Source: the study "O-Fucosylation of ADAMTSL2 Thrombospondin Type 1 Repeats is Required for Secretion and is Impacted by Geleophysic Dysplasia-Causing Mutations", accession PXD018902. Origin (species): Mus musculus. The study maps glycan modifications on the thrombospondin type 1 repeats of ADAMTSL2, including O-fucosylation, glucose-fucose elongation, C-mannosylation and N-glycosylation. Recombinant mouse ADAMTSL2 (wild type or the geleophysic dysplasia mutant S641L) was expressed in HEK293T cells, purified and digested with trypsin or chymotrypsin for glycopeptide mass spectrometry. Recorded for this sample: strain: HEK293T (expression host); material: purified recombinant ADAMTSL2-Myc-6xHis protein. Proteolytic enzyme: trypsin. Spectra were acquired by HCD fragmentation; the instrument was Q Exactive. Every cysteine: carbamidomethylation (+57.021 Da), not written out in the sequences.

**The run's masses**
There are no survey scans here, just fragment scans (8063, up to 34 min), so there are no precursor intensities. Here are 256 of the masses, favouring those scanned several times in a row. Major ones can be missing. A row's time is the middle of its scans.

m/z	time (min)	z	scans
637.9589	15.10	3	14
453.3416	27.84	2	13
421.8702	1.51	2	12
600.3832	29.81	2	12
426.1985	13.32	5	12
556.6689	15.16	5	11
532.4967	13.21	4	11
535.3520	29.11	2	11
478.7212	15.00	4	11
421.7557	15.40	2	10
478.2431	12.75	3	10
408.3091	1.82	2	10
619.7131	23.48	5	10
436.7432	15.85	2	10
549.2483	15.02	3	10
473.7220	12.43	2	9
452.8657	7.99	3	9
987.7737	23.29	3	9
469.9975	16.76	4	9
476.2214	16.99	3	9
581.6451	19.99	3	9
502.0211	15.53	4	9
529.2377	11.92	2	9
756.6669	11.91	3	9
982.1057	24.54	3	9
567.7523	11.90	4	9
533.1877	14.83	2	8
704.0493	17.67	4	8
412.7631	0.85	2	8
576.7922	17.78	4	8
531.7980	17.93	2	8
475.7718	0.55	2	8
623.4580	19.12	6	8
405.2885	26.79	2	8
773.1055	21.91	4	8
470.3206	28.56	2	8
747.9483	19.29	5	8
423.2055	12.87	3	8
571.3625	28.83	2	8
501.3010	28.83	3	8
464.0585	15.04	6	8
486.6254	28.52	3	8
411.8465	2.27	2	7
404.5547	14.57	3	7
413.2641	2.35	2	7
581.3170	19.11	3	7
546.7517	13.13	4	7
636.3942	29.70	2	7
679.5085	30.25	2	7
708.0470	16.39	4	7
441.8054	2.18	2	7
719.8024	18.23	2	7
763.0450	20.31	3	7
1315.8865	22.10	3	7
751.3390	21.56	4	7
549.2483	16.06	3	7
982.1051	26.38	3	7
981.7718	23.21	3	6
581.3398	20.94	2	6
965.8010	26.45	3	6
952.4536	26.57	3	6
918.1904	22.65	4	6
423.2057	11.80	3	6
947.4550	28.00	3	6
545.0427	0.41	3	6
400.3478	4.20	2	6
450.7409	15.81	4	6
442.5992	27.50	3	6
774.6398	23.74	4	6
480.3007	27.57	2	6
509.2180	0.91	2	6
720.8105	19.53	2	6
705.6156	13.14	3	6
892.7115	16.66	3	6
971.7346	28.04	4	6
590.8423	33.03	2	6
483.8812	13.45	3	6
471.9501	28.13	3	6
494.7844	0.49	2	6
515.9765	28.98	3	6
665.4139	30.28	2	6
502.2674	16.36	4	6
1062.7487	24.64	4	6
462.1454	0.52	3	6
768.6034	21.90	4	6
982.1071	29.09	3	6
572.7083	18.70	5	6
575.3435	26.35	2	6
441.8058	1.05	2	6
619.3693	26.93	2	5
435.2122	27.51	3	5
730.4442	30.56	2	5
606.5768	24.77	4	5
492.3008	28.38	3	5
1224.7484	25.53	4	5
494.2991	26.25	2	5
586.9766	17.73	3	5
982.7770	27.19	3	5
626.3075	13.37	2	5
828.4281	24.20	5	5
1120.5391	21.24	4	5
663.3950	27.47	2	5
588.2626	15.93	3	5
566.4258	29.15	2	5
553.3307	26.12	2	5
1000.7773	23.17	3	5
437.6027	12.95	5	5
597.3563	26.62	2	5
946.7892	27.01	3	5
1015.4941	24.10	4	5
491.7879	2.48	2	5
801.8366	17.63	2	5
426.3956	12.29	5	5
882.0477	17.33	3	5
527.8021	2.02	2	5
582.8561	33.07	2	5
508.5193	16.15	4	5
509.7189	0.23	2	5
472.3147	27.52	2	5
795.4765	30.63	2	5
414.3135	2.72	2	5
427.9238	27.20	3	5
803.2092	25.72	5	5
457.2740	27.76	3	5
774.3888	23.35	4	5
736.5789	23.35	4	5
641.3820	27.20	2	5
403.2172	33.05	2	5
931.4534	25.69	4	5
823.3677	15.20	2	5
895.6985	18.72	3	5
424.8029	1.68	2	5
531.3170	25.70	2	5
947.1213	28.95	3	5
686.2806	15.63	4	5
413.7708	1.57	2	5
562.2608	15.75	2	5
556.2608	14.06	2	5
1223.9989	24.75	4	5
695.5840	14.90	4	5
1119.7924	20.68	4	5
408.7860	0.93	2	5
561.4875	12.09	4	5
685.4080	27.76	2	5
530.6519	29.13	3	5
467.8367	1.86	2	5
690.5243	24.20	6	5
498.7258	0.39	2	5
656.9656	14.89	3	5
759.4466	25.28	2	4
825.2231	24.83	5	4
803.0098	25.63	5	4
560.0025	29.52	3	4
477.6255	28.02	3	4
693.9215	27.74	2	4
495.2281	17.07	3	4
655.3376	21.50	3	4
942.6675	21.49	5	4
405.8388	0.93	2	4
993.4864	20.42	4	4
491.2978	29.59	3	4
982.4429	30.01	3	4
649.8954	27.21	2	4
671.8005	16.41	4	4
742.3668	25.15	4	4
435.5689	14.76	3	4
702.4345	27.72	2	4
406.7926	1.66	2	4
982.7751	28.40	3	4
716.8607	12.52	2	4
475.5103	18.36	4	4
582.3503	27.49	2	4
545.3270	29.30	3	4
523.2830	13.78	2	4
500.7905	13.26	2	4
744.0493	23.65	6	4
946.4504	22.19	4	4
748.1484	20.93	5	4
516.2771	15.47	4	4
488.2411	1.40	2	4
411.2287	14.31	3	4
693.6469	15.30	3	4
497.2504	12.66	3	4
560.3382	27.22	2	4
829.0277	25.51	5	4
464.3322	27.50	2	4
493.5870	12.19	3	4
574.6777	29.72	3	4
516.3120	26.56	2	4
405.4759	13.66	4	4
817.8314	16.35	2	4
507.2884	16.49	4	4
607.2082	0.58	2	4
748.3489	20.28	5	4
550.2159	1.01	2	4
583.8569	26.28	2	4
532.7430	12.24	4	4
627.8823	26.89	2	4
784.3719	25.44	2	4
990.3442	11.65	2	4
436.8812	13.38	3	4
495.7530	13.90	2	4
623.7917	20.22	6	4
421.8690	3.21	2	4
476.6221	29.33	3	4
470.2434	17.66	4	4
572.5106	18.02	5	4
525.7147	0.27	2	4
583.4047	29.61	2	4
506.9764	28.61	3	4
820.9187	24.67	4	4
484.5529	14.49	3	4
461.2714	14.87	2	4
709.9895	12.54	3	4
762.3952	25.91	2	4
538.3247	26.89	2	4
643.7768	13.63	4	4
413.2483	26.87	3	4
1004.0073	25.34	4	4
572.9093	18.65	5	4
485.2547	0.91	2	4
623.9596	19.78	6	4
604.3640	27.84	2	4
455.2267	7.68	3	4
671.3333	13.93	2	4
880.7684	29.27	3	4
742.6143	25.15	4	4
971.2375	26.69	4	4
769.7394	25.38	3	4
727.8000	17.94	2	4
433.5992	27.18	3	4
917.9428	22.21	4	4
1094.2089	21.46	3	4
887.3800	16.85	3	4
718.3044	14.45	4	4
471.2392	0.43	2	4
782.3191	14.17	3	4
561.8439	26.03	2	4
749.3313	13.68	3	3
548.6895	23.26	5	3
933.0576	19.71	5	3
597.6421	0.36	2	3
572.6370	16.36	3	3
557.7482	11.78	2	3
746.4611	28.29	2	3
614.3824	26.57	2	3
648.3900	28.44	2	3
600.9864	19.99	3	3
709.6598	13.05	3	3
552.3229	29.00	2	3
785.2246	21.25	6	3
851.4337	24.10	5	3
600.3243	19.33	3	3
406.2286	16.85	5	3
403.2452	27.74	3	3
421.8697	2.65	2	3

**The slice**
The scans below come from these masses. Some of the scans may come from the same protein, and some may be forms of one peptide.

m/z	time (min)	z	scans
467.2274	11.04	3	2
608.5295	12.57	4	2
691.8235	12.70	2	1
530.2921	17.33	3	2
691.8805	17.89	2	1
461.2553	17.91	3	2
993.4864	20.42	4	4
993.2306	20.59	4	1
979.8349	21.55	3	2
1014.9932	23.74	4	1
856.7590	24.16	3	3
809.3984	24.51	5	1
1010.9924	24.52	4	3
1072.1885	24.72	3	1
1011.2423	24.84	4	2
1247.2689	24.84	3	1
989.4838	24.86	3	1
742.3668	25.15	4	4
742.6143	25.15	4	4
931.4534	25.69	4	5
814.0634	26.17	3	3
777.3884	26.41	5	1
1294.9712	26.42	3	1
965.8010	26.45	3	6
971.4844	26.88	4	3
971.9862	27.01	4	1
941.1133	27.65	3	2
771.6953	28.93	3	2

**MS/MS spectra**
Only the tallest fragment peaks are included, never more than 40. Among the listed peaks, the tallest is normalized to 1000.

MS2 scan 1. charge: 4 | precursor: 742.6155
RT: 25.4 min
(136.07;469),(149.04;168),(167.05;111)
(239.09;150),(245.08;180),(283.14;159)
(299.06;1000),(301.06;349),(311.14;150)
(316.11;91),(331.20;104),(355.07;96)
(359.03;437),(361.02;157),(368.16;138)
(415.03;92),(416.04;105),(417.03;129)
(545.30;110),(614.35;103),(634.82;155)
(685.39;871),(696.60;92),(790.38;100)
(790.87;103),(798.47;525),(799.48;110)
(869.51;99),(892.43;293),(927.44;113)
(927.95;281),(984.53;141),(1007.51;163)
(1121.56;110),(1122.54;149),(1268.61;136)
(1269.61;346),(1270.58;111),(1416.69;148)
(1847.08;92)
Peak annotations:
m/z 331.20: y3+
m/z 545.30: y5+
m/z 1007.51: y9+
m/z 1122.54: y10+
m/z 1269.61: y11+
m/z 1416.69: y12+
m/z 790.38: y13++
m/z 892.43: y15++
m/z 927.95: y16++
m/z 614.35: b6+
m/z 685.39: b7+
m/z 798.47: b8+
m/z 869.51: b9+
m/z 984.53: b10+
m/z 245.08: DE internal
m/z 283.14: FY-CO internal
m/z 311.14: FY internal
m/z 316.11: ADE internal
m/z 368.16: GFY internal
m/z 136.07: immonium Y
Shortlist:
1) KSADVLALADEAGFYFFN[Deamidated]GNYKVDSPK (0.85)
2) something unlisted (0.15)
Source protein: ADAMTS-like protein 2 (Adamtsl2, Q7TSK7)

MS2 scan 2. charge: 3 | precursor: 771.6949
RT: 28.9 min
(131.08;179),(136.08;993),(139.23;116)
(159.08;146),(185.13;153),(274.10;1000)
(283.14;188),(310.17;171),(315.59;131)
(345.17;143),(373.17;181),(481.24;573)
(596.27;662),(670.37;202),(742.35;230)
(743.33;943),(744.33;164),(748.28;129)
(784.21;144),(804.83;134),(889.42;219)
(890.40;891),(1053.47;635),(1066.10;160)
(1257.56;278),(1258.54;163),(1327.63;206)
Peak annotations:
m/z 310.17: y2+
m/z 481.24: y4+
m/z 596.27: y5+
m/z 743.33: y6+
m/z 890.40: y7+
m/z 1053.47: y8+
m/z 1257.56: y10+
m/z 159.08: b2+
m/z 274.10: b3+
m/z 373.17: b4+
m/z 670.37: b7+
m/z 131.08: a2+
m/z 345.17: a4+
m/z 185.13: LA internal
m/z 136.08: immonium Y
Shortlist:
1) SADVLALADEAGFYFFN[Deamidated]GNYK (0.98)
Source protein: ADAMTS-like protein 2 (Adamtsl2, Q7TSK7)

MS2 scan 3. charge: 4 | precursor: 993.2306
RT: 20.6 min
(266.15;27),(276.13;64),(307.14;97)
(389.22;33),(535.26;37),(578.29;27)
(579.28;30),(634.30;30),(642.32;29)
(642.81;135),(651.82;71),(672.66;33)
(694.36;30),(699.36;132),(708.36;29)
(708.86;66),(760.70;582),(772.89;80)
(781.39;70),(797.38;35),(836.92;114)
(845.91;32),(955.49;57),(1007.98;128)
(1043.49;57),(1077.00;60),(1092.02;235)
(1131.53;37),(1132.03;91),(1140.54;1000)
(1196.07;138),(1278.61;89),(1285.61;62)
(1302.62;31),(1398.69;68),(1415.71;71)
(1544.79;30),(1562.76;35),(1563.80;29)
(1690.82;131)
Peak annotations:
m/z 307.14: y2+
m/z 535.26: y4+
m/z 1007.98: y18++
m/z 1043.49: y19++
m/z 1092.02: y20++
m/z 1140.54: y21++
m/z 760.70: y21+++
m/z 1398.69: y25++
m/z 1302.62: b12+
m/z 651.82: b12++
m/z 1415.71: b13+
m/z 708.36: b13++
m/z 1562.76: b14+
m/z 1690.82: b15+
m/z 845.91: b15++
m/z 1131.53: y21-H2O++
m/z 1132.03: y21-NH3++
m/z 1196.07: y22-NH3++
m/z 955.49: b9-NH3+
m/z 579.28: b11-NH3++
m/z 1285.61: b12-NH3+
m/z 642.81: b12-H2O++
m/z 699.36: b13-H2O++
m/z 1544.79: b14-H2O+
m/z 772.89: b14-H2O++
m/z 836.92: b15-H2O++
m/z 266.15: PPA internal
m/z 276.13: FQ internal
m/z 389.22: QLF internal
Shortlist:
1) QTSSERLGLN[Deamidated]SQLFQPPAPEVELGPSRGQESNEVCK (0.65)
2) QTSSERLGLNSQ[Deamidated]LFQPPAPEVELGPSRGQESNEVCK (0.05)
3) something unlisted (0.30)
Source protein: ADAMTS-like protein 2 (Adamtsl2, Q7TSK7), if the peptide is right

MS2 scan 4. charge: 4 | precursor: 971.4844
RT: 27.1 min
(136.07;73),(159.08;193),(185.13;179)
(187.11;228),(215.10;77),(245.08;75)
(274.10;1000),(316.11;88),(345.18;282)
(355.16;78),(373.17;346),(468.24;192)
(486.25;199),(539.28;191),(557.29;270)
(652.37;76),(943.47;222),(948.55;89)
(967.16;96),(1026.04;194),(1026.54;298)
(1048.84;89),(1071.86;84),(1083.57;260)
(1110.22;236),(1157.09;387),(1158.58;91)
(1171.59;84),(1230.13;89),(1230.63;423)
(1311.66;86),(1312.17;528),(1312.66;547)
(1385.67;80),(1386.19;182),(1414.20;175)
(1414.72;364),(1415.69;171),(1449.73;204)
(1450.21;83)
Compared with scan 2, this peptide measures about 1569.85 Da heavier. Shared peaks include scan 2's b2+, b3+ and b4+.
Peak annotations:
m/z 948.55: y9+
m/z 1026.04: y19++
m/z 1083.57: y20++
m/z 1157.09: y21++
m/z 1230.63: y22++
m/z 1312.17: y23++
m/z 1385.67: y24++
m/z 1414.20: y25++
m/z 1449.73: y26++
m/z 1071.86: y29+++
m/z 159.08: b2+
m/z 274.10: b3+
m/z 373.17: b4+
m/z 486.25: b5+
m/z 557.29: b6+
m/z 355.16: b4-H2O+
m/z 468.24: b5-H2O+
m/z 539.28: b6-H2O+
m/z 652.37: b7-H2O+
m/z 345.18: a4+
m/z 185.13: LA internal
m/z 187.11: DV-CO internal
m/z 215.10: DV internal
m/z 245.08: DE internal
m/z 316.11: ADE internal
m/z 136.07: immonium Y
m/z 1026.54: y19++ isotope
Shortlist:
1) SADVLALADEAGFYFFN[Deamidated]GNYKVDSPKNFNIAGTVVK (0.55)
2) SADVLALADEAGFYFFNGNYKVDSPKN[Deamidated]FNIAGTVVK (0.20)
3) SADVLALADEAGFYFFNGN[Deamidated]YKVDSPKNFNIAGTVVK (0.15)
4) something unlisted (0.10)
Source protein: ADAMTS-like protein 2 (Adamtsl2, Q7TSK7)

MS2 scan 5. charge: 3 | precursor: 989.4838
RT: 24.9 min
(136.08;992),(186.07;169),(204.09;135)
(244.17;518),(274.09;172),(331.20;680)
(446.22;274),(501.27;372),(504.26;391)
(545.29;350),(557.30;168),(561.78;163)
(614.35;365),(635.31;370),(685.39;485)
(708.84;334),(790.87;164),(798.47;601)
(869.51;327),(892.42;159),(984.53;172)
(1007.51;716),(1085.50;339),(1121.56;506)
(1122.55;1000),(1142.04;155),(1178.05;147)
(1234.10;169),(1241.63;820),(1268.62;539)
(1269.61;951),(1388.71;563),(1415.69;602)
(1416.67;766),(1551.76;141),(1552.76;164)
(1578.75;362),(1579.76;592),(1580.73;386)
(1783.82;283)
Relative to scan 1, this peptide measures about 1.00 Da lighter. The peaks in common include that scan's b6+, b7+, b8+, b9+, b10+, y3+, y5+ and y9+. Moved by the same mass: that scan's y10+ to 1121.56, y11+ to 1268.62, y12+ to 1415.69.
Peak annotations:
m/z 244.17: y2+
m/z 331.20: y3+
m/z 446.22: y4+
m/z 545.29: y5+
m/z 1007.51: y9+
m/z 504.26: y9++
m/z 1121.56: y10+
m/z 1268.62: y11+
m/z 1415.69: y12+
m/z 1578.75: y13+
m/z 501.27: b5+
m/z 614.35: b6+
m/z 685.39: b7+
m/z 798.47: b8+
m/z 869.51: b9+
m/z 984.53: b10+
m/z 557.30: b11++
m/z 1241.63: b13+
m/z 1388.71: b14+
m/z 1551.76: b15+
m/z 136.08: immonium Y
m/z 1552.76: b15+ isotope
m/z 1579.76: y13+ isotope
Shortlist:
1) KSADVLALADEAGFYFFNGNYKVDSPK (0.99)
Source protein: ADAMTS-like protein 2 (Adamtsl2, Q7TSK7)

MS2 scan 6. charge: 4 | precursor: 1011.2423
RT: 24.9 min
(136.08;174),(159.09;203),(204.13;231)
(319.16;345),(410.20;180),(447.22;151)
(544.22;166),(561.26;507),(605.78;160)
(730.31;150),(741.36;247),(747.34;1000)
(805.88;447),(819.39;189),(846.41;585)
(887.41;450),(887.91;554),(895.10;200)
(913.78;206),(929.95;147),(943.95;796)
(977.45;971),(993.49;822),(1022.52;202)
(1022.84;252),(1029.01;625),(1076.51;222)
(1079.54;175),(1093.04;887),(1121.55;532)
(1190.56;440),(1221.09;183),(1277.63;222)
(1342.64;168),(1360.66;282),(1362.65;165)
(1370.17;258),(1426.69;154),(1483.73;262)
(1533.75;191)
Peak annotations:
m/z 204.13: y2+
m/z 319.16: y3+
m/z 447.22: y4+
m/z 561.26: y5+
m/z 747.34: y6+
m/z 846.41: y7+
m/z 977.45: y8+
m/z 1076.51: y9+
m/z 1190.56: y10+
m/z 1360.66: y12+
m/z 819.39: b6+
m/z 410.20: b6++
m/z 605.78: b9++
m/z 741.36: b12++
m/z 805.88: b13++
m/z 887.41: b14++
m/z 943.95: b15++
m/z 993.49: b16++
m/z 1029.01: b17++
m/z 1093.04: b18++
m/z 1121.55: b19++
m/z 1277.63: b22++
m/z 1370.17: b24++
m/z 913.78: b24+++
m/z 1426.69: b25++
m/z 1483.73: b26++
m/z 1022.52: b27+++
m/z 730.31: y6-NH3+
m/z 136.08: immonium Y
m/z 159.09: immonium W
m/z 887.91: b14++ isotope
Shortlist:
1) YRRPMDVYETGIEYIVAQGPTNQGLNVMVWNQN[Deamidated]GK (0.98)
Source protein: ADAMTS-like protein 2 (Adamtsl2, Q7TSK7)

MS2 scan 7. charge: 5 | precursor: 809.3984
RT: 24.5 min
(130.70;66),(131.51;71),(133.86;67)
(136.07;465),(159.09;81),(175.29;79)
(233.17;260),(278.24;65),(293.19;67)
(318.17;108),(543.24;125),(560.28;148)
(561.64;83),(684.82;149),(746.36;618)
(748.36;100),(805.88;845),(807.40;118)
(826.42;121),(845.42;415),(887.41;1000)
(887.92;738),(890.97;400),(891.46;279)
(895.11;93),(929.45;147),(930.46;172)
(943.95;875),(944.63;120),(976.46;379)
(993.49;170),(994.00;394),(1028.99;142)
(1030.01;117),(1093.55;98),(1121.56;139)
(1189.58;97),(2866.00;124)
Peak annotations:
m/z 318.17: y3+
m/z 560.28: y5+
m/z 746.36: y6+
m/z 845.42: y7+
m/z 976.46: y8+
m/z 1189.58: y10+
m/z 684.82: b11++
m/z 805.88: b13++
m/z 887.41: b14++
m/z 943.95: b15++
m/z 993.49: b16++
m/z 1028.99: b17++
m/z 1121.56: b19++
m/z 543.24: y5-NH3+
m/z 136.07: immonium Y
m/z 159.09: immonium W
Shortlist:
1) YRRPMDVYETGIEYIVAQGPTNQGLNVMVWNQNGK at M+2 (0.90)
Source protein: ADAMTS-like protein 2 (Adamtsl2, Q7TSK7)

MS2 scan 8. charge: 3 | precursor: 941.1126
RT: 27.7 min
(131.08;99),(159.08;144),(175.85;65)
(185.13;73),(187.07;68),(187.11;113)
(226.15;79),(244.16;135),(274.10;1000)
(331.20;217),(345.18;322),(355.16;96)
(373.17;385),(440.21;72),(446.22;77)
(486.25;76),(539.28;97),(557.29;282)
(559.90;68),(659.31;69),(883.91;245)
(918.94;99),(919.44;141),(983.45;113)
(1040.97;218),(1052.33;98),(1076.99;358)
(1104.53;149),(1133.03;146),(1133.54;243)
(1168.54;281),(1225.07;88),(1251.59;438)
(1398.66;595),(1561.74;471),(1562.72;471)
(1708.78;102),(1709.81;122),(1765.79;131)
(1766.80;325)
Peak annotations:
m/z 244.16: y2+
m/z 331.20: y3+
m/z 446.22: y4+
m/z 1104.53: y10+
m/z 1251.59: y11+
m/z 1398.66: y12+
m/z 1561.74: y13+
m/z 1708.78: y14+
m/z 918.94: y16++
m/z 983.45: y17++
m/z 1040.97: y18++
m/z 1133.03: y20++
m/z 1168.54: y21++
m/z 1225.07: y22++
m/z 159.08: b2+
m/z 274.10: b3+
m/z 373.17: b4+
m/z 486.25: b5+
m/z 557.29: b6+
m/z 226.15: y2-H2O+
m/z 355.16: b4-H2O+
m/z 539.28: b6-H2O+
m/z 131.08: a2+
m/z 345.18: a4+
m/z 185.13: LA internal
m/z 187.07: AD internal
m/z 919.44: y16++ isotope
m/z 1133.54: y20++ isotope
Shortlist:
1) SADVLALADEAGFYFFN[Ammonia-loss]GNYKVDSPK (0.35)
2) SADVLALADEAGFYFFNGN[Ammonia-loss]YKVDSPK (0.35)
3) something unlisted (0.30)
Source protein: ADAMTS-like protein 2 (Adamtsl2, Q7TSK7), if the peptide is right

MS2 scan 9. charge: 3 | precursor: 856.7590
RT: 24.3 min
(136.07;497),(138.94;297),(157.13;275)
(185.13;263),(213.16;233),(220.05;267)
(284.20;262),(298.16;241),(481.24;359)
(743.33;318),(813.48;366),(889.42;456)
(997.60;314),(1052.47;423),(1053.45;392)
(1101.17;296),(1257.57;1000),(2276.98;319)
Peak annotations:
m/z 481.24: y4+
m/z 889.42: y7+
m/z 813.48: b8+
m/z 997.60: b10+
m/z 284.20: VLA internal
m/z 136.07: immonium Y
Shortlist:
1) KKSADVLALADEAGFYFFNGNYK (0.60)
2) something unlisted (0.40)
Source protein: ADAMTS-like protein 2 (Adamtsl2, Q7TSK7), if the peptide is right

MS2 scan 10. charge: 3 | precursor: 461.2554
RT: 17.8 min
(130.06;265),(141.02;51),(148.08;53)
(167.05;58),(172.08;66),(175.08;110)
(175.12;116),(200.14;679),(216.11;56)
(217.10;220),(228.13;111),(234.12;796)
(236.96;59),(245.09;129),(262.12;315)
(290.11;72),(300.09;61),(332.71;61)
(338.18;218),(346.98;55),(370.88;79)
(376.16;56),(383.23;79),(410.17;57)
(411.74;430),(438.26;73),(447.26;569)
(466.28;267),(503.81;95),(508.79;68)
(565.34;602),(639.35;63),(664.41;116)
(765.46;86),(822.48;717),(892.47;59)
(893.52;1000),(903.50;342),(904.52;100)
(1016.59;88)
Peak annotations:
m/z 175.12: y1+
m/z 338.18: y2+
m/z 466.28: y3+
m/z 565.34: y4+
m/z 664.41: y5+
m/z 332.71: y5++
m/z 765.46: y6+
m/z 383.23: y6++
m/z 822.48: y7+
m/z 411.74: y7++
m/z 893.52: y8+
m/z 447.26: y8++
m/z 503.81: y9++
m/z 262.12: b2+
m/z 376.16: b3+
m/z 438.26: y8-H2O++
m/z 245.09: b2-NH3+
m/z 234.12: a2+
m/z 200.14: NI-CO internal
m/z 228.13: NI internal
Shortlist:
1) NFNIAGTVVKYR (0.99)
Source protein: ADAMTS-like protein 2 (Adamtsl2, Q7TSK7)

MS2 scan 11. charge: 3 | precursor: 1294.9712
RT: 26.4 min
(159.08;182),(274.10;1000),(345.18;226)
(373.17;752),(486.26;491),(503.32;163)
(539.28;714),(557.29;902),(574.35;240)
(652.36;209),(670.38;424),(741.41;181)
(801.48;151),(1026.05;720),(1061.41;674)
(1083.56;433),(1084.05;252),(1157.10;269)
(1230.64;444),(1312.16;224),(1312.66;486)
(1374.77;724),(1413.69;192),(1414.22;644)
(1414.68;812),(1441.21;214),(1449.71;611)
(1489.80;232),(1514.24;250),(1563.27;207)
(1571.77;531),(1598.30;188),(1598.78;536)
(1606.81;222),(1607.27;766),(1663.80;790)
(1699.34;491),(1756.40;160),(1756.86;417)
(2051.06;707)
Compared with scan 2, this peptide measures about 1569.83 Da heavier. The peaks in common include that scan's b2+, b3+, b4+ and b7+. Shifted by that mass: scan 2's y4+ to 2051.06 (y19+ here).
Peak annotations:
m/z 503.32: y5+
m/z 574.35: y6+
m/z 801.48: y8+
m/z 1374.77: y13+
m/z 1489.80: y14+
m/z 2051.06: y19+
m/z 1026.05: y19++
m/z 1083.56: y20++
m/z 1157.10: y21++
m/z 1230.64: y22++
m/z 1312.16: y23++
m/z 1414.22: y25++
m/z 1449.71: y26++
m/z 1514.24: y27++
m/z 1571.77: y28++
m/z 1607.27: y29++
m/z 1663.80: y30++
m/z 1699.34: y31++
m/z 159.08: b2+
m/z 274.10: b3+
m/z 373.17: b4+
m/z 486.26: b5+
m/z 557.29: b6+
m/z 670.38: b7+
m/z 741.41: b8+
m/z 1598.78: b29++
m/z 1441.21: y26-NH3++
m/z 1563.27: y28-NH3++
m/z 1598.30: y29-H2O++
m/z 539.28: b6-H2O+
m/z 652.36: b7-H2O+
m/z 345.18: a4+
m/z 1312.66: y23++ isotope
Shortlist:
1) SADVLALADEAGFYFFN[Deamidated]GNYKVDSPKNFNIAGTVVK (0.98)
Source protein: ADAMTS-like protein 2 (Adamtsl2, Q7TSK7)

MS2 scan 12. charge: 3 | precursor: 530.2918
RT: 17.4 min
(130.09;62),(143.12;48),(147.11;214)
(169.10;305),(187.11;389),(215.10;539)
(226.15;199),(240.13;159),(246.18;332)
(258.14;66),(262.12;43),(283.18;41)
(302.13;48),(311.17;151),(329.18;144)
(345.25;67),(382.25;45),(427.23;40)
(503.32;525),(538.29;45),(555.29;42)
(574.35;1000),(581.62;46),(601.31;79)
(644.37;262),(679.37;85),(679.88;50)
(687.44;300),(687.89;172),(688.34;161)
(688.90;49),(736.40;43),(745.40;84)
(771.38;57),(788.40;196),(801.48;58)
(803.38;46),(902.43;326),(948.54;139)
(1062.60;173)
Relative to scan 11, the neutral mass is about 2294.04 Da lighter. The peaks in common include that scan's y5+, y6+ and y8+.
Peak annotations:
m/z 147.11: y1+
m/z 246.18: y2+
m/z 345.25: y3+
m/z 503.32: y5+
m/z 574.35: y6+
m/z 687.44: y7+
m/z 801.48: y8+
m/z 948.54: y9+
m/z 1062.60: y10+
m/z 644.37: y12++
m/z 687.89: y13++
m/z 745.40: y14++
m/z 215.10: b2+
m/z 302.13: b3+
m/z 788.40: b7+
m/z 902.43: b8+
m/z 130.09: y1-NH3+
m/z 679.37: y13-NH3++
m/z 736.40: y14-H2O++
m/z 187.11: a2+
m/z 226.15: PK internal
m/z 240.13: GTV-H2O internal
m/z 258.14: GTV internal
m/z 262.12: NF internal
m/z 329.18: AGTV internal
m/z 427.23: SPKN internal
Shortlist:
1) VDSPKNFNIAGTVVK (0.99)
Source protein: ADAMTS-like protein 2 (Adamtsl2, Q7TSK7)

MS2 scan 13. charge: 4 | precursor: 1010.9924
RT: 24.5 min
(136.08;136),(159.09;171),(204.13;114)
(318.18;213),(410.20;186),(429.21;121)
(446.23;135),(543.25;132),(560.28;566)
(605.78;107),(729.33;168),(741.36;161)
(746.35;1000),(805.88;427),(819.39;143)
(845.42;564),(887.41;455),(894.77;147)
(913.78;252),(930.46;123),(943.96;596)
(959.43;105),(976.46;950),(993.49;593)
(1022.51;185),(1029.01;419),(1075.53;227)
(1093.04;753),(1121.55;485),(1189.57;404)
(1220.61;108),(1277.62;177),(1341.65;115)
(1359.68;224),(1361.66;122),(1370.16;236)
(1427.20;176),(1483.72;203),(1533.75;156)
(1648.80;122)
Compared with scan 6, the neutral mass is about 1.00 Da lighter. Shared peaks include scan 6's b18++, b19++, b22++, b24++, b24+++, b26++, b27+++ and y2+. Shifted by that mass: that scan's y6+ to 746.35, y7+ to 845.42, y8+ to 976.46, y9+ to 1075.53, y10+ to 1189.57.
Peak annotations:
m/z 204.13: y2+
m/z 318.18: y3+
m/z 446.23: y4+
m/z 560.28: y5+
m/z 746.35: y6+
m/z 845.42: y7+
m/z 976.46: y8+
m/z 1075.53: y9+
m/z 1189.57: y10+
m/z 1359.68: y12+
m/z 819.39: b6+
m/z 410.20: b6++
m/z 605.78: b9++
m/z 741.36: b12++
m/z 805.88: b13++
m/z 887.41: b14++
m/z 943.96: b15++
m/z 993.49: b16++
m/z 1029.01: b17++
m/z 1093.04: b18++
m/z 1121.55: b19++
m/z 1220.61: b21++
m/z 1277.62: b22++
m/z 1341.65: b23++
m/z 894.77: b23+++
m/z 1370.16: b24++
m/z 913.78: b24+++
m/z 1483.72: b26++
m/z 1022.51: b27+++
m/z 429.21: y4-NH3+
m/z 543.25: y5-NH3+
m/z 729.33: y6-NH3+
m/z 959.43: y8-NH3+
m/z 136.08: immonium Y
m/z 159.09: immonium W
Shortlist:
1) YRRPMDVYETGIEYIVAQGPTNQGLNVMVWNQNGK (0.99)
Source protein: ADAMTS-like protein 2 (Adamtsl2, Q7TSK7)

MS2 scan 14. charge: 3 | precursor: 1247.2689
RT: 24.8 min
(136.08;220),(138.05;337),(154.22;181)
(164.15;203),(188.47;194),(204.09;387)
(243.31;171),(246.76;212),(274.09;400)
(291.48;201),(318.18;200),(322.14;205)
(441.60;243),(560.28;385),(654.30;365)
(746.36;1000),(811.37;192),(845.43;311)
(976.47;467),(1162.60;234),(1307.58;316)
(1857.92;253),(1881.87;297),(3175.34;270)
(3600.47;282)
Peak annotations:
m/z 318.18: y3+
m/z 560.28: y5+
m/z 746.36: y6+
m/z 845.43: y7+
m/z 976.47: y8+
m/z 1307.58: b11+
m/z 654.30: b11++
m/z 1881.87: b16+
m/z 136.08: immonium Y
Shortlist:
1) RPM[Oxidation]DVYETGIEYIVAQGPTNQGLNVMVWNQNGK at M+2 (0.55)
2) something unlisted (0.45)
Source protein: ADAMTS-like protein 2 (Adamtsl2, Q7TSK7), if the peptide is right

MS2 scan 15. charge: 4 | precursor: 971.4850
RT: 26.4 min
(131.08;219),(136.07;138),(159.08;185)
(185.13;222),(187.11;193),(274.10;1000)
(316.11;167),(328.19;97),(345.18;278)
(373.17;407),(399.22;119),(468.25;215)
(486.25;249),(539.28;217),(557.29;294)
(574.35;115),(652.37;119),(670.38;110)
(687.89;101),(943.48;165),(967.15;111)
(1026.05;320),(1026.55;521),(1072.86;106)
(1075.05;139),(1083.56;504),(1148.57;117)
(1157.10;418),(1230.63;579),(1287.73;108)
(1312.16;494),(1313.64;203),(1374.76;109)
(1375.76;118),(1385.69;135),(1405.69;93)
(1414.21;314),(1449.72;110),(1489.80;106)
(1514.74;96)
The same neutral mass as scan 11, in a different charge state and at about the same time. Shared peaks include that scan's y14+, y19++, y20++, y21++, y22++, y23++, y25++ and y26++.
Peak annotations:
m/z 574.35: y6+
m/z 1287.73: y12+
m/z 1374.76: y13+
m/z 687.89: y13++
m/z 1489.80: y14+
m/z 1026.05: y19++
m/z 1083.56: y20++
m/z 1157.10: y21++
m/z 1230.63: y22++
m/z 1312.16: y23++
m/z 1385.69: y24++
m/z 1414.21: y25++
m/z 1449.72: y26++
m/z 159.08: b2+
m/z 274.10: b3+
m/z 373.17: b4+
m/z 486.25: b5+
m/z 557.29: b6+
m/z 670.38: b7+
m/z 1075.05: y20-NH3++
m/z 1148.57: y21-NH3++
m/z 468.25: b5-H2O+
m/z 539.28: b6-H2O+
m/z 652.37: b7-H2O+
m/z 131.08: a2+
m/z 345.18: a4+
m/z 185.13: LA internal
m/z 316.11: ADE internal
m/z 328.19: DVL internal
m/z 399.22: ADVL internal
m/z 136.07: immonium Y
m/z 1026.55: y19++ isotope
m/z 1375.76: y13+ isotope
Shortlist:
1) SADVLALADEAGFYFFN[Deamidated]GNYKVDSPKNFNIAGTVVK (0.90)
2) SADVLALADEAGFYFFNGN[Deamidated]YKVDSPKNFNIAGTVVK (0.10)
Source protein: ADAMTS-like protein 2 (Adamtsl2, Q7TSK7)

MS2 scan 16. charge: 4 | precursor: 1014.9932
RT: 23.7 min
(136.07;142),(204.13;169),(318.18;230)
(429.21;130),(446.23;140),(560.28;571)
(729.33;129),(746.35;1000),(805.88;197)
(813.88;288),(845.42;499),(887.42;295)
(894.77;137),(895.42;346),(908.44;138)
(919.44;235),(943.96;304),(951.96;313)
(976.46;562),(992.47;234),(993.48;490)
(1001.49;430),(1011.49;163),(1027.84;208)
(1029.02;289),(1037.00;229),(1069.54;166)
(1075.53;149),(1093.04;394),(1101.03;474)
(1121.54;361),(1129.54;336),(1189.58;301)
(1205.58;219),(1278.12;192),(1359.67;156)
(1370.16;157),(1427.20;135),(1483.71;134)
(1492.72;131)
Compared with scan 13, this peptide measures about 16.00 Da heavier. Recurring here: that scan's y4+, y5+, y6+, y7+, y8+, y9+, y10+ and y12+. Shifted by that mass, divided by the ion's charge: scan 13's b13++ to 813.88, b14++ to 895.42, b15++ to 951.96, b16++ to 1001.49, b17++ to 1037.00.
Peak annotations:
m/z 204.13: y2+
m/z 318.18: y3+
m/z 446.23: y4+
m/z 560.28: y5+
m/z 746.35: y6+
m/z 845.42: y7+
m/z 976.46: y8+
m/z 1075.53: y9+
m/z 1189.58: y10+
m/z 1359.67: y12+
m/z 813.88: b13++
m/z 895.42: b14++
m/z 951.96: b15++
m/z 1001.49: b16++
m/z 1037.00: b17++
m/z 1101.03: b18++
m/z 1129.54: b19++
m/z 1027.84: b27+++
m/z 429.21: y4-NH3+
m/z 729.33: y6-NH3+
m/z 992.47: b16-H2O++
m/z 136.07: immonium Y
Shortlist:
1) YRRPM[Oxidation]DVYETGIEYIVAQGPTNQGLNVMVWNQNGK (0.95)
Source protein: ADAMTS-like protein 2 (Adamtsl2, Q7TSK7)

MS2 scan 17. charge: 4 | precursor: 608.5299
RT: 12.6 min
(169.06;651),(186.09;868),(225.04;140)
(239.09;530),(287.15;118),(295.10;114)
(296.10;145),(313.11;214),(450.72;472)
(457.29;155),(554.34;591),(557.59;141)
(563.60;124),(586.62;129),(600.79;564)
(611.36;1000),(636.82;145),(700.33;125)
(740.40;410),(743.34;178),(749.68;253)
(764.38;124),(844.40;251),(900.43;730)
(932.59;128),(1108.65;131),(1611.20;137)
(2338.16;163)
Peak annotations:
m/z 457.29: y4+
m/z 554.34: y5+
m/z 611.36: y6+
m/z 740.40: y7+
m/z 900.43: y8+
m/z 450.72: y8++
m/z 600.79: y12++
m/z 700.33: y14++
m/z 764.38: y15++
m/z 844.40: y16++
m/z 186.09: b2+
m/z 169.06: b2-NH3+
Shortlist:
1) GQESNEVCKQASGGVCEGPPRGK (0.99)
Source protein: ADAMTS-like protein 2 (Adamtsl2, Q7TSK7)

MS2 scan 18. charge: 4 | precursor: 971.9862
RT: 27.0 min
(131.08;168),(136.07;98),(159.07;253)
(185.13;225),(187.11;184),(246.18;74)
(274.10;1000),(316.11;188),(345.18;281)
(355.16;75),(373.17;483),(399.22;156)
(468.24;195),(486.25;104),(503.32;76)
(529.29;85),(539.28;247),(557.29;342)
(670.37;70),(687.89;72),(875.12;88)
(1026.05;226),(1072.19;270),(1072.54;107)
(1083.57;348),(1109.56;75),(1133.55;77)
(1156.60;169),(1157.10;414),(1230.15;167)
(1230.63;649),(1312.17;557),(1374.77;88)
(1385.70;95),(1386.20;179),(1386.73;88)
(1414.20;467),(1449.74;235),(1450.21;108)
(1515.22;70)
Peak annotations:
m/z 246.18: y2+
m/z 503.32: y5+
m/z 1374.77: y13+
m/z 687.89: y13++
m/z 1026.05: y19++
m/z 1083.57: y20++
m/z 1157.10: y21++
m/z 1230.63: y22++
m/z 1312.17: y23++
m/z 875.12: y23+++
m/z 1385.70: y24++
m/z 1414.20: y25++
m/z 1449.74: y26++
m/z 1109.56: y30+++
m/z 159.07: b2+
m/z 274.10: b3+
m/z 373.17: b4+
m/z 486.25: b5+
m/z 557.29: b6+
m/z 670.37: b7+
m/z 355.16: b4-H2O+
m/z 468.24: b5-H2O+
m/z 539.28: b6-H2O+
m/z 131.08: a2+
m/z 345.18: a4+
m/z 529.29: a6+
m/z 185.13: LA internal
m/z 316.11: ADE internal
m/z 399.22: ADVL internal
m/z 136.07: immonium Y
m/z 1386.20: y24++ isotope
Shortlist:
1) SADVLALADEAGFYFFN[Deamidated]GNYKVDSPKNFNIAGTVVK at M+2 (0.90)
Source protein: ADAMTS-like protein 2 (Adamtsl2, Q7TSK7)

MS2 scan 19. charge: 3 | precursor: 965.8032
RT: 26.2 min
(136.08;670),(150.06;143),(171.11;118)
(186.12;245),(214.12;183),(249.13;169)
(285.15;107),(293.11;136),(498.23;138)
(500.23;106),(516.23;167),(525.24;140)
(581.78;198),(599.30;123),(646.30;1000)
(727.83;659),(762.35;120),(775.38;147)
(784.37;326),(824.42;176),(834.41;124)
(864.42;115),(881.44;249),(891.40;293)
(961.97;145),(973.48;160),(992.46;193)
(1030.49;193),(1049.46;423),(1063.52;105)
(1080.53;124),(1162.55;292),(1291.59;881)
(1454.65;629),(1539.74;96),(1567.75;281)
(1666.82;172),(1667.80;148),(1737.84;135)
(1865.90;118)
Peak annotations:
m/z 150.06: y1+
m/z 249.13: y2+
m/z 775.38: y7+
m/z 973.48: y9+
m/z 1030.49: y10+
m/z 500.23: b4+
m/z 599.30: b5+
m/z 762.35: b6+
m/z 891.40: b7+
m/z 992.46: b8+
m/z 1049.46: b9+
m/z 525.24: b9++
m/z 1162.55: b10+
m/z 581.78: b10++
m/z 1291.59: b11+
m/z 646.30: b11++
m/z 1454.65: b12+
m/z 727.83: b12++
m/z 1567.75: b13+
m/z 784.37: b13++
m/z 1666.82: b14+
m/z 1737.84: b15+
m/z 1865.90: b16+
m/z 961.97: b17++
m/z 516.23: b9-H2O++
m/z 1539.74: a13+
m/z 171.11: GI internal
m/z 186.12: NV-CO internal
m/z 214.12: NV internal
m/z 285.15: GLN internal
m/z 293.11: YE internal
m/z 498.23: PTNQG internal
m/z 136.08: immonium Y
Shortlist:
1) RPMDVYETGIEYIVAQGPTNQGLNVM (0.99)
Source protein: ADAMTS-like protein 2 (Adamtsl2, Q7TSK7)

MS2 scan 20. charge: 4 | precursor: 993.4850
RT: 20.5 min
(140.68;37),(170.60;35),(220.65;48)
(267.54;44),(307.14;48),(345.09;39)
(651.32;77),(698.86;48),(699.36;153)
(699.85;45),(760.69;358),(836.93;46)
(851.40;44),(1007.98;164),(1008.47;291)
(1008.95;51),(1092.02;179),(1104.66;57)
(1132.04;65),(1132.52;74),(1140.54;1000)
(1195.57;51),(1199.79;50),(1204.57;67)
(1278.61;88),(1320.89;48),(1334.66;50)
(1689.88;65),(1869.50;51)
Peak annotations:
m/z 307.14: y2+
m/z 1007.98: y18++
m/z 1092.02: y20++
m/z 1140.54: y21++
m/z 760.69: y21+++
m/z 1204.57: y22++
m/z 1334.66: y24++
m/z 651.32: b12++
m/z 1689.88: b15+
m/z 1132.04: y21-NH3++
m/z 1195.57: y22-H2O++
m/z 698.86: b13-H2O++
m/z 699.36: b13-NH3++
m/z 836.93: b15-NH3++
m/z 1008.47: y18++ isotope
Shortlist:
1) QTSSERLGLNSQLFQPPAPEVELGPSRGQESNEVCK at M+2 (0.55)
2) something unlisted (0.45)
Source protein: ADAMTS-like protein 2 (Adamtsl2, Q7TSK7), if the peptide is right

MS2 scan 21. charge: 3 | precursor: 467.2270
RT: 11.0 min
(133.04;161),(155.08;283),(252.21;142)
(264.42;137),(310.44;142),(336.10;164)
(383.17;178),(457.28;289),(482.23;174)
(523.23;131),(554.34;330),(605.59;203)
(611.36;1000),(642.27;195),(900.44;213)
Relative to scan 17, this peptide measures about 1031.43 Da lighter. Recurring here: that scan's y4+, y5+, y6+ and y8+.
Peak annotations:
m/z 457.28: y4+
m/z 554.34: y5+
m/z 611.36: y6+
m/z 900.44: y8+
m/z 383.17: b5-H2O+
m/z 482.23: b6-H2O+
m/z 642.27: b7-H2O+
m/z 155.08: GP internal
m/z 133.04: immonium C(cam)
Shortlist:
1) QASGGVCEGPPRGK (0.90)
Source protein: ADAMTS-like protein 2 (Adamtsl2, Q7TSK7)

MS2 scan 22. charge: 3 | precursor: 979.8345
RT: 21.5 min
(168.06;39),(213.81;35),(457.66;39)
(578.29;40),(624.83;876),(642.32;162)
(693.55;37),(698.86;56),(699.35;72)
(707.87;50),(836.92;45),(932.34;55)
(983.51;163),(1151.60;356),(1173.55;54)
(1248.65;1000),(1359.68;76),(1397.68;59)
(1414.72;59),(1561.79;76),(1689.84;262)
Peak annotations:
m/z 983.51: y9+
m/z 1151.60: y11+
m/z 1248.65: y12+
m/z 624.83: y12++
m/z 1414.72: b13+
m/z 707.87: b13++
m/z 1561.79: b14+
m/z 1689.84: b15+
m/z 1359.68: y13-NH3+
m/z 578.29: b11-H2O++
m/z 642.32: b12-H2O++
m/z 1397.68: b13-NH3+
m/z 698.86: b13-H2O++
m/z 699.35: b13-NH3++
Shortlist:
1) QTSSERLGLNSQLFQPPAPEVELGPSR (0.60)
2) something unlisted (0.40)
Source protein: ADAMTS-like protein 2 (Adamtsl2, Q7TSK7), if the peptide is right

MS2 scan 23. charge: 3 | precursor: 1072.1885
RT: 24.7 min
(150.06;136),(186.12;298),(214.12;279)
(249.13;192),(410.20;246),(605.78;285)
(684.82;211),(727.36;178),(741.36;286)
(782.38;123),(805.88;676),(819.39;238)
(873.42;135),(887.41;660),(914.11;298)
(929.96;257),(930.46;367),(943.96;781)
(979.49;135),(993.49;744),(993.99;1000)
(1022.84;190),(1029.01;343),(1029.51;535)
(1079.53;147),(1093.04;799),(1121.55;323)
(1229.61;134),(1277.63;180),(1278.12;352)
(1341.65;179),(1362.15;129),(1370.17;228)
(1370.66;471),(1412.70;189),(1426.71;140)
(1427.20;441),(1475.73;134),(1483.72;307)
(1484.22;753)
Compared with scan 19, this peptide measures about 319.16 Da heavier. Recurring here: scan 19's y1+ and y2+. Shifted by that mass, divided by the ion's charge: scan 19's b4+ to 819.39 (b6+ here), b9++ to 684.82 (b11++ here), b10++ to 741.36 (b12++ here), b11++ to 805.88 (b13++ here), b12++ to 887.41 (b14++ here).
Peak annotations:
m/z 150.06: y1+
m/z 249.13: y2+
m/z 819.39: b6+
m/z 410.20: b6++
m/z 605.78: b9++
m/z 684.82: b11++
m/z 741.36: b12++
m/z 805.88: b13++
m/z 887.41: b14++
m/z 943.96: b15++
m/z 993.49: b16++
m/z 1029.01: b17++
m/z 1093.04: b18++
m/z 1121.55: b19++
m/z 1277.63: b22++
m/z 1341.65: b23++
m/z 1370.17: b24++
m/z 1426.71: b25++
m/z 1483.72: b26++
m/z 186.12: NV-CO internal
m/z 214.12: NV internal
m/z 993.99: b16++ isotope
m/z 1029.51: b17++ isotope
m/z 1278.12: b22++ isotope
m/z 1370.66: b24++ isotope
m/z 1427.20: b25++ isotope
m/z 1484.22: b26++ isotope
Shortlist:
1) YRRPMDVYETGIEYIVAQGPTNQGLNVM (0.99)
Source protein: ADAMTS-like protein 2 (Adamtsl2, Q7TSK7)

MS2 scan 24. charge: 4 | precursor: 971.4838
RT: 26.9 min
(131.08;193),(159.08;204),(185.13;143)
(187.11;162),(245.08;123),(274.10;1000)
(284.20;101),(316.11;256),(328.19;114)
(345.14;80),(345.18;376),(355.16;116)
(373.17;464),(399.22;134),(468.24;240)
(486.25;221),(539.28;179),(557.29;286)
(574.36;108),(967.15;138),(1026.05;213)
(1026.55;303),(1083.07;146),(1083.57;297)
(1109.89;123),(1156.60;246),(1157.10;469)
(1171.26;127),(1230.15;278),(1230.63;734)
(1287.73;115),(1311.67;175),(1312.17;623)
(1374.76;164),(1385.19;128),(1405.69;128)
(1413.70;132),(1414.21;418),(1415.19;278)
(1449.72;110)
Peak annotations:
m/z 574.36: y6+
m/z 1287.73: y12+
m/z 1374.76: y13+
m/z 1026.05: y19++
m/z 1083.57: y20++
m/z 1157.10: y21++
m/z 1230.63: y22++
m/z 1312.17: y23++
m/z 1414.21: y25++
m/z 1449.72: y26++
m/z 159.08: b2+
m/z 274.10: b3+
m/z 373.17: b4+
m/z 486.25: b5+
m/z 557.29: b6+
m/z 355.16: b4-H2O+
m/z 468.24: b5-H2O+
m/z 539.28: b6-H2O+
m/z 1405.69: b14-H2O+
m/z 131.08: a2+
m/z 345.18: a4+
m/z 185.13: LA internal
m/z 245.08: DE internal
m/z 284.20: VLA internal
m/z 316.11: ADE internal
m/z 328.19: DVL internal
m/z 399.22: ADVL internal
m/z 1026.55: y19++ isotope
Shortlist:
1) SADVLALADEAGFYFFN[Deamidated]GNYKVDSPKNFNIAGTVVK (0.45)
2) SADVLALADEAGFYFFNGNYKVDSPKNFNIAGTVVK at M+1 (0.40)
3) something unlisted (0.15)
Source protein: ADAMTS-like protein 2 (Adamtsl2, Q7TSK7)

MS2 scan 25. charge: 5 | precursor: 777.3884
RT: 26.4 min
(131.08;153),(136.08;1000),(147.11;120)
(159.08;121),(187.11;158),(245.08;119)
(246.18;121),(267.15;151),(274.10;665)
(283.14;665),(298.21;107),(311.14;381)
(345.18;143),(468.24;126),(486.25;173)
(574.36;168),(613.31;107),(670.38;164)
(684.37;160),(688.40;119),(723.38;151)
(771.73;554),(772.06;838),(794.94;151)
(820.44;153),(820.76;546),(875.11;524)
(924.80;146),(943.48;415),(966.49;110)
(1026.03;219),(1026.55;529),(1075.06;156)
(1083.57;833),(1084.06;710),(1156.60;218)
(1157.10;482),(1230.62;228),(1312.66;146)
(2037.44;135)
The same neutral mass as scan 15, at another charge and at about the same time. Recurring here: scan 15's b3+, b5+, b7+, y6+, y19++, y20++, y21++ and y22++.
Peak annotations:
m/z 147.11: y1+
m/z 246.18: y2+
m/z 574.36: y6+
m/z 794.94: y15++
m/z 1026.03: y19++
m/z 684.37: y19+++
m/z 1083.57: y20++
m/z 1157.10: y21++
m/z 771.73: y21+++
m/z 1230.62: y22++
m/z 820.76: y22+++
m/z 875.11: y23+++
m/z 159.08: b2+
m/z 274.10: b3+
m/z 486.25: b5+
m/z 670.38: b7+
m/z 1075.06: y20-NH3++
m/z 468.24: b5-H2O+
m/z 131.08: a2+
m/z 245.08: DE internal
m/z 283.14: FY-CO internal
m/z 298.21: LAL internal
m/z 311.14: FY internal
m/z 136.08: immonium Y
Shortlist:
1) SADVLALADEAGFYFFN[Deamidated]GNYKVDSPKNFNIAGTVVK (0.50)
2) SADVLALADEAGFYFFNGN[Deamidated]YKVDSPKNFNIAGTVVK (0.30)
3) something unlisted (0.20)
Source protein: ADAMTS-like protein 2 (Adamtsl2, Q7TSK7)

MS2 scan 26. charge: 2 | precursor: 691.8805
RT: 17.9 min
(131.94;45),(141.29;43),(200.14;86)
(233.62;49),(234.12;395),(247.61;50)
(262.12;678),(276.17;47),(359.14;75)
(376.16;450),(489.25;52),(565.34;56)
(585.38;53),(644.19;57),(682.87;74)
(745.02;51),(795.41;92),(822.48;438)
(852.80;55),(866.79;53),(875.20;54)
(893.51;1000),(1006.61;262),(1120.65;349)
Peak annotations:
m/z 565.34: y4+
m/z 822.48: y7+
m/z 893.51: y8+
m/z 1006.61: y9+
m/z 1120.65: y10+
m/z 262.12: b2+
m/z 376.16: b3+
m/z 489.25: b4+
m/z 359.14: b3-NH3+
m/z 234.12: a2+
m/z 682.87: prec-NH3++
Shortlist:
1) NFNIAGTVVKYR at M+1 (0.90)
Source protein: ADAMTS-like protein 2 (Adamtsl2, Q7TSK7)

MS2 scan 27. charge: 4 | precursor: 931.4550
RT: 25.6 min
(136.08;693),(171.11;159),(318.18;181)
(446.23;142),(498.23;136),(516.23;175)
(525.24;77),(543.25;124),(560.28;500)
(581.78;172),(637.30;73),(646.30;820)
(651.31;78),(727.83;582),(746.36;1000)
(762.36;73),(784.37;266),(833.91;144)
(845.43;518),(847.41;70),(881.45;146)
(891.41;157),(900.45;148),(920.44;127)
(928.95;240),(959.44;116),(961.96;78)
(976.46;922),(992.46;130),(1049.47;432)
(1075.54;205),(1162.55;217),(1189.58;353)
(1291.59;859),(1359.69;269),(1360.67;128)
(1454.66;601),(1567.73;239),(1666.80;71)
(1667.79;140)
Peak annotations:
m/z 318.18: y3+
m/z 446.23: y4+
m/z 560.28: y5+
m/z 746.36: y6+
m/z 845.43: y7+
m/z 976.46: y8+
m/z 1075.54: y9+
m/z 1189.58: y10+
m/z 1359.69: y12+
m/z 900.45: y16++
m/z 928.95: y17++
m/z 762.36: b6+
m/z 891.41: b7+
m/z 992.46: b8+
m/z 1049.47: b9+
m/z 525.24: b9++
m/z 1162.55: b10+
m/z 581.78: b10++
m/z 1291.59: b11+
m/z 646.30: b11++
m/z 1454.66: b12+
m/z 727.83: b12++
m/z 1567.73: b13+
m/z 784.37: b13++
m/z 1666.80: b14+
m/z 833.91: b14++
m/z 961.96: b17++
m/z 543.25: y5-NH3+
m/z 959.44: y8-NH3+
m/z 920.44: y17-NH3++
m/z 516.23: b9-H2O++
m/z 637.30: b11-H2O++
m/z 171.11: GI internal
m/z 498.23: PTNQG internal
m/z 136.08: immonium Y
Shortlist:
1) RPMDVYETGIEYIVAQGPTNQGLNVMVWNQNGK at M+1 (0.99)
Source protein: ADAMTS-like protein 2 (Adamtsl2, Q7TSK7)

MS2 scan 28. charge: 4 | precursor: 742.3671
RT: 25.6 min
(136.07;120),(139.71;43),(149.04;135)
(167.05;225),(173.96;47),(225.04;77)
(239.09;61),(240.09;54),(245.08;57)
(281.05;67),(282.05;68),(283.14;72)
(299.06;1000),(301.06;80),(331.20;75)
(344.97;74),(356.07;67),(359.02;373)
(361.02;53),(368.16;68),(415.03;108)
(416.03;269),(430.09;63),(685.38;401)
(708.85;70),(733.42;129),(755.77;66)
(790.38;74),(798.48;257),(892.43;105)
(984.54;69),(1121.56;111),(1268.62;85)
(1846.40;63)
Same neutral mass as scan 5, in a different charge state. Shared peaks include that scan's b7+, b8+, b10+, y3+, y10+ and y11+.
Peak annotations:
m/z 331.20: y3+
m/z 1121.56: y10+
m/z 1268.62: y11+
m/z 685.38: b7+
m/z 798.48: b8+
m/z 984.54: b10+
m/z 368.16: GFY internal
m/z 136.07: immonium Y
Shortlist:
1) KSADVLALADEAGFYFFNGNYKVDSPK (0.60)
2) something unlisted (0.40)
Source protein: ADAMTS-like protein 2 (Adamtsl2, Q7TSK7), if the peptide is right

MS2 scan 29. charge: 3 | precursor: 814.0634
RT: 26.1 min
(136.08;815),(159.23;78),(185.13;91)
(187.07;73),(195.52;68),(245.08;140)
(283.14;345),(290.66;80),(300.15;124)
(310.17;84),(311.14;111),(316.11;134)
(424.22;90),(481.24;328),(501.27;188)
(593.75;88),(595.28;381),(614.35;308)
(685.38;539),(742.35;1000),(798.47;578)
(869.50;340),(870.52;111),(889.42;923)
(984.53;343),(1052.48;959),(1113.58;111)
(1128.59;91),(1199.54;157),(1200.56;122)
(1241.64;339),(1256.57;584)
Relative to scan 5, the neutral mass is about 526.26 Da lighter. Recurring here: that scan's b5+, b6+, b7+, b8+, b9+, b10+ and b13+. Moved by the same mass: that scan's y9+ to 481.24 (y4+ here), y10+ to 595.28 (y5+ here), y11+ to 742.35 (y6+ here), y12+ to 889.42 (y7+ here), y13+ to 1052.48 (y8+ here).
Peak annotations:
m/z 310.17: y2+
m/z 424.22: y3+
m/z 481.24: y4+
m/z 595.28: y5+
m/z 742.35: y6+
m/z 889.42: y7+
m/z 1052.48: y8+
m/z 1199.54: y9+
m/z 1256.57: y10+
m/z 501.27: b5+
m/z 614.35: b6+
m/z 685.38: b7+
m/z 798.47: b8+
m/z 869.50: b9+
m/z 984.53: b10+
m/z 1113.58: b11+
m/z 1241.64: b13+
m/z 185.13: LA internal
m/z 187.07: AD internal
m/z 245.08: DE internal
m/z 283.14: FY-CO internal
m/z 300.15: LAD internal
m/z 311.14: FY internal
m/z 316.11: ADE internal
m/z 136.08: immonium Y
Shortlist:
1) KSADVLALADEAGFYFFNGNYK (0.99)
Source protein: ADAMTS-like protein 2 (Adamtsl2, Q7TSK7)

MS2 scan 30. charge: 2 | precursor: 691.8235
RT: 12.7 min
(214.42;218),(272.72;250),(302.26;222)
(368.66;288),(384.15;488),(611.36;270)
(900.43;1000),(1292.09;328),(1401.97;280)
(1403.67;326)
Peak annotations:
m/z 611.36: y6+
m/z 900.43: y8+
m/z 384.15: b5+
Shortlist:
1) [Gln->pyro-Glu]-QASGGVCEGPPRGK (0.60)
2) something unlisted (0.40)
Source protein: ADAMTS-like protein 2 (Adamtsl2, Q7TSK7), if the peptide is right

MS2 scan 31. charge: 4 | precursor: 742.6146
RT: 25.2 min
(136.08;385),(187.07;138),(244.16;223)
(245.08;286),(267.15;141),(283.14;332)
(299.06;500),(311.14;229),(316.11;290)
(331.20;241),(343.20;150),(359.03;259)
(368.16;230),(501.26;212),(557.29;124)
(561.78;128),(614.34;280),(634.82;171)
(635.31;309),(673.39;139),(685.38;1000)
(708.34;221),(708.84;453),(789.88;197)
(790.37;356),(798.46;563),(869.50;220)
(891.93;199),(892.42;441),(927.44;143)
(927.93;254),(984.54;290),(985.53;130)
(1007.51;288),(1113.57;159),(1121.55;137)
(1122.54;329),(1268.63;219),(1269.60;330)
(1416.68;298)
The same precursor as scan 1 and at about the same time. The peaks in common include that scan's y3+, y9+, y10+, y11+, y12+, y13++, y15++ and y16++.
Peak annotations:
m/z 244.16: y2+
m/z 331.20: y3+
m/z 673.39: y6+
m/z 1007.51: y9+
m/z 1122.54: y10+
m/z 561.78: y10++
m/z 1269.60: y11+
m/z 635.31: y11++
m/z 1416.68: y12+
m/z 708.84: y12++
m/z 790.37: y13++
m/z 892.42: y15++
m/z 927.93: y16++
m/z 501.26: b5+
m/z 614.34: b6+
m/z 685.38: b7+
m/z 343.20: b7++
m/z 798.46: b8+
m/z 869.50: b9+
m/z 984.54: b10+
m/z 1113.57: b11+
m/z 557.29: b11++
m/z 187.07: AD internal
m/z 245.08: DE internal
m/z 283.14: FY-CO internal
m/z 311.14: FY internal
m/z 316.11: ADE internal
m/z 368.16: GFY internal
m/z 136.08: immonium Y
Shortlist:
1) KSADVLALADEAGFYFFN[Deamidated]GNYKVDSPK (0.95)
Source protein: ADAMTS-like protein 2 (Adamtsl2, Q7TSK7)

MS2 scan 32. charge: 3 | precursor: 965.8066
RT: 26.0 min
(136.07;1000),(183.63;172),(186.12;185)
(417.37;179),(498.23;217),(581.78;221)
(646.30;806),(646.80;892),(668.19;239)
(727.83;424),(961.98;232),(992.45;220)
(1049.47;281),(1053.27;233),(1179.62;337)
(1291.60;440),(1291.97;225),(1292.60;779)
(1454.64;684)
The same precursor as scan 19 and at about the same time. Shared peaks include that scan's b8+, b9+, b10++, b11+, b11++, b12+, b12++ and b17++.
Peak annotations:
m/z 992.45: b8+
m/z 1049.47: b9+
m/z 581.78: b10++
m/z 1291.60: b11+
m/z 646.30: b11++
m/z 1454.64: b12+
m/z 727.83: b12++
m/z 961.98: b17++
m/z 498.23: PTNQG internal
m/z 136.07: immonium Y
m/z 646.80: b11++ isotope
Shortlist:
1) RPMDVYETGIEYIVAQGPTNQGLNVM (0.60)
2) something unlisted (0.40)
Source protein: ADAMTS-like protein 2 (Adamtsl2, Q7TSK7), if the peptide is right

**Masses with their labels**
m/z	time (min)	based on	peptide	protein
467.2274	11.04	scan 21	QASGGVCEGPPRGK	Adamtsl2
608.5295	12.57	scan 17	GQESNEVCKQASGGVCEGPPRGK	Adamtsl2
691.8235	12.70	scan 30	[Gln->pyro-Glu]-QASGGVCEGPPRGK (uncertain)	Adamtsl2, if the peptide is right
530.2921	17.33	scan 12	VDSPKNFNIAGTVVK	Adamtsl2
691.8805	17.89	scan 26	NFNIAGTVVKYR at M+1	Adamtsl2
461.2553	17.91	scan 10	NFNIAGTVVKYR	Adamtsl2
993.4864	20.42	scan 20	QTSSERLGLNSQLFQPPAPEVELGPSRGQESNEVCK at M+2 (uncertain)	Adamtsl2, if the peptide is right
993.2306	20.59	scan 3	QTSSERLGLN[Deamidated]SQLFQPPAPEVELGPSRGQESNEVCK (uncertain)	Adamtsl2, if the peptide is right
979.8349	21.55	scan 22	QTSSERLGLNSQLFQPPAPEVELGPSR (uncertain)	Adamtsl2, if the peptide is right
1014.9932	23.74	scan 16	YRRPM[Oxidation]DVYETGIEYIVAQGPTNQGLNVMVWNQNGK	Adamtsl2
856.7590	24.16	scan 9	KKSADVLALADEAGFYFFNGNYK (uncertain)	Adamtsl2, if the peptide is right
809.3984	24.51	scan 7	YRRPMDVYETGIEYIVAQGPTNQGLNVMVWNQNGK at M+2	Adamtsl2
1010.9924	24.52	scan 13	YRRPMDVYETGIEYIVAQGPTNQGLNVMVWNQNGK	Adamtsl2
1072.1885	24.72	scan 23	YRRPMDVYETGIEYIVAQGPTNQGLNVM	Adamtsl2
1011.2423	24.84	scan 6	YRRPMDVYETGIEYIVAQGPTNQGLNVMVWNQN[Deamidated]GK	Adamtsl2
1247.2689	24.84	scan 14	RPM[Oxidation]DVYETGIEYIVAQGPTNQGLNVMVWNQNGK at M+2 (uncertain)	Adamtsl2, if the peptide is right
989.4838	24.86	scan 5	KSADVLALADEAGFYFFNGNYKVDSPK	Adamtsl2
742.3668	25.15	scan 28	KSADVLALADEAGFYFFNGNYKVDSPK (uncertain)	Adamtsl2, if the peptide is right
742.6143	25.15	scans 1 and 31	KSADVLALADEAGFYFFN[Deamidated]GNYKVDSPK	Adamtsl2
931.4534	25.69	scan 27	RPMDVYETGIEYIVAQGPTNQGLNVMVWNQNGK at M+1	Adamtsl2
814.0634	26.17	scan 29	KSADVLALADEAGFYFFNGNYK	Adamtsl2
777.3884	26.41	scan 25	SADVLALADEAGFYFFN[Deamidated]GNYKVDSPKNFNIAGTVVK (site uncertain)	Adamtsl2
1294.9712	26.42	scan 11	SADVLALADEAGFYFFN[Deamidated]GNYKVDSPKNFNIAGTVVK	Adamtsl2
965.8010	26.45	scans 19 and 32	RPMDVYETGIEYIVAQGPTNQGLNVM	Adamtsl2
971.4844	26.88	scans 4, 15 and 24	SADVLALADEAGFYFFN[Deamidated]GNYKVDSPKNFNIAGTVVK (site uncertain)	Adamtsl2
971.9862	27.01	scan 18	SADVLALADEAGFYFFN[Deamidated]GNYKVDSPKNFNIAGTVVK at M+2	Adamtsl2
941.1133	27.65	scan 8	SADVLALADEAGFYFFN[Ammonia-loss]GNYKVDSPK (only a guess)	Adamtsl2, if the peptide is right
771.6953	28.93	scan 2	SADVLALADEAGFYFFN[Deamidated]GNYK	Adamtsl2

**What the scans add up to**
- Scans 1, 2, 4, 5, 6, 7, 10, 11, 12, 13, 15, 16, 17, 18, 19, 21, 23, 24, 25, 26, 27, 29 and 31: 12 peptides of ADAMTS-like protein 2 (Adamtsl2, Q7TSK7). These scans cover residues 249-320 and 407-429 of its 957 residues. Scans 3, 8, 9, 14, 20, 22, 28, 30 and 32 may belong here too.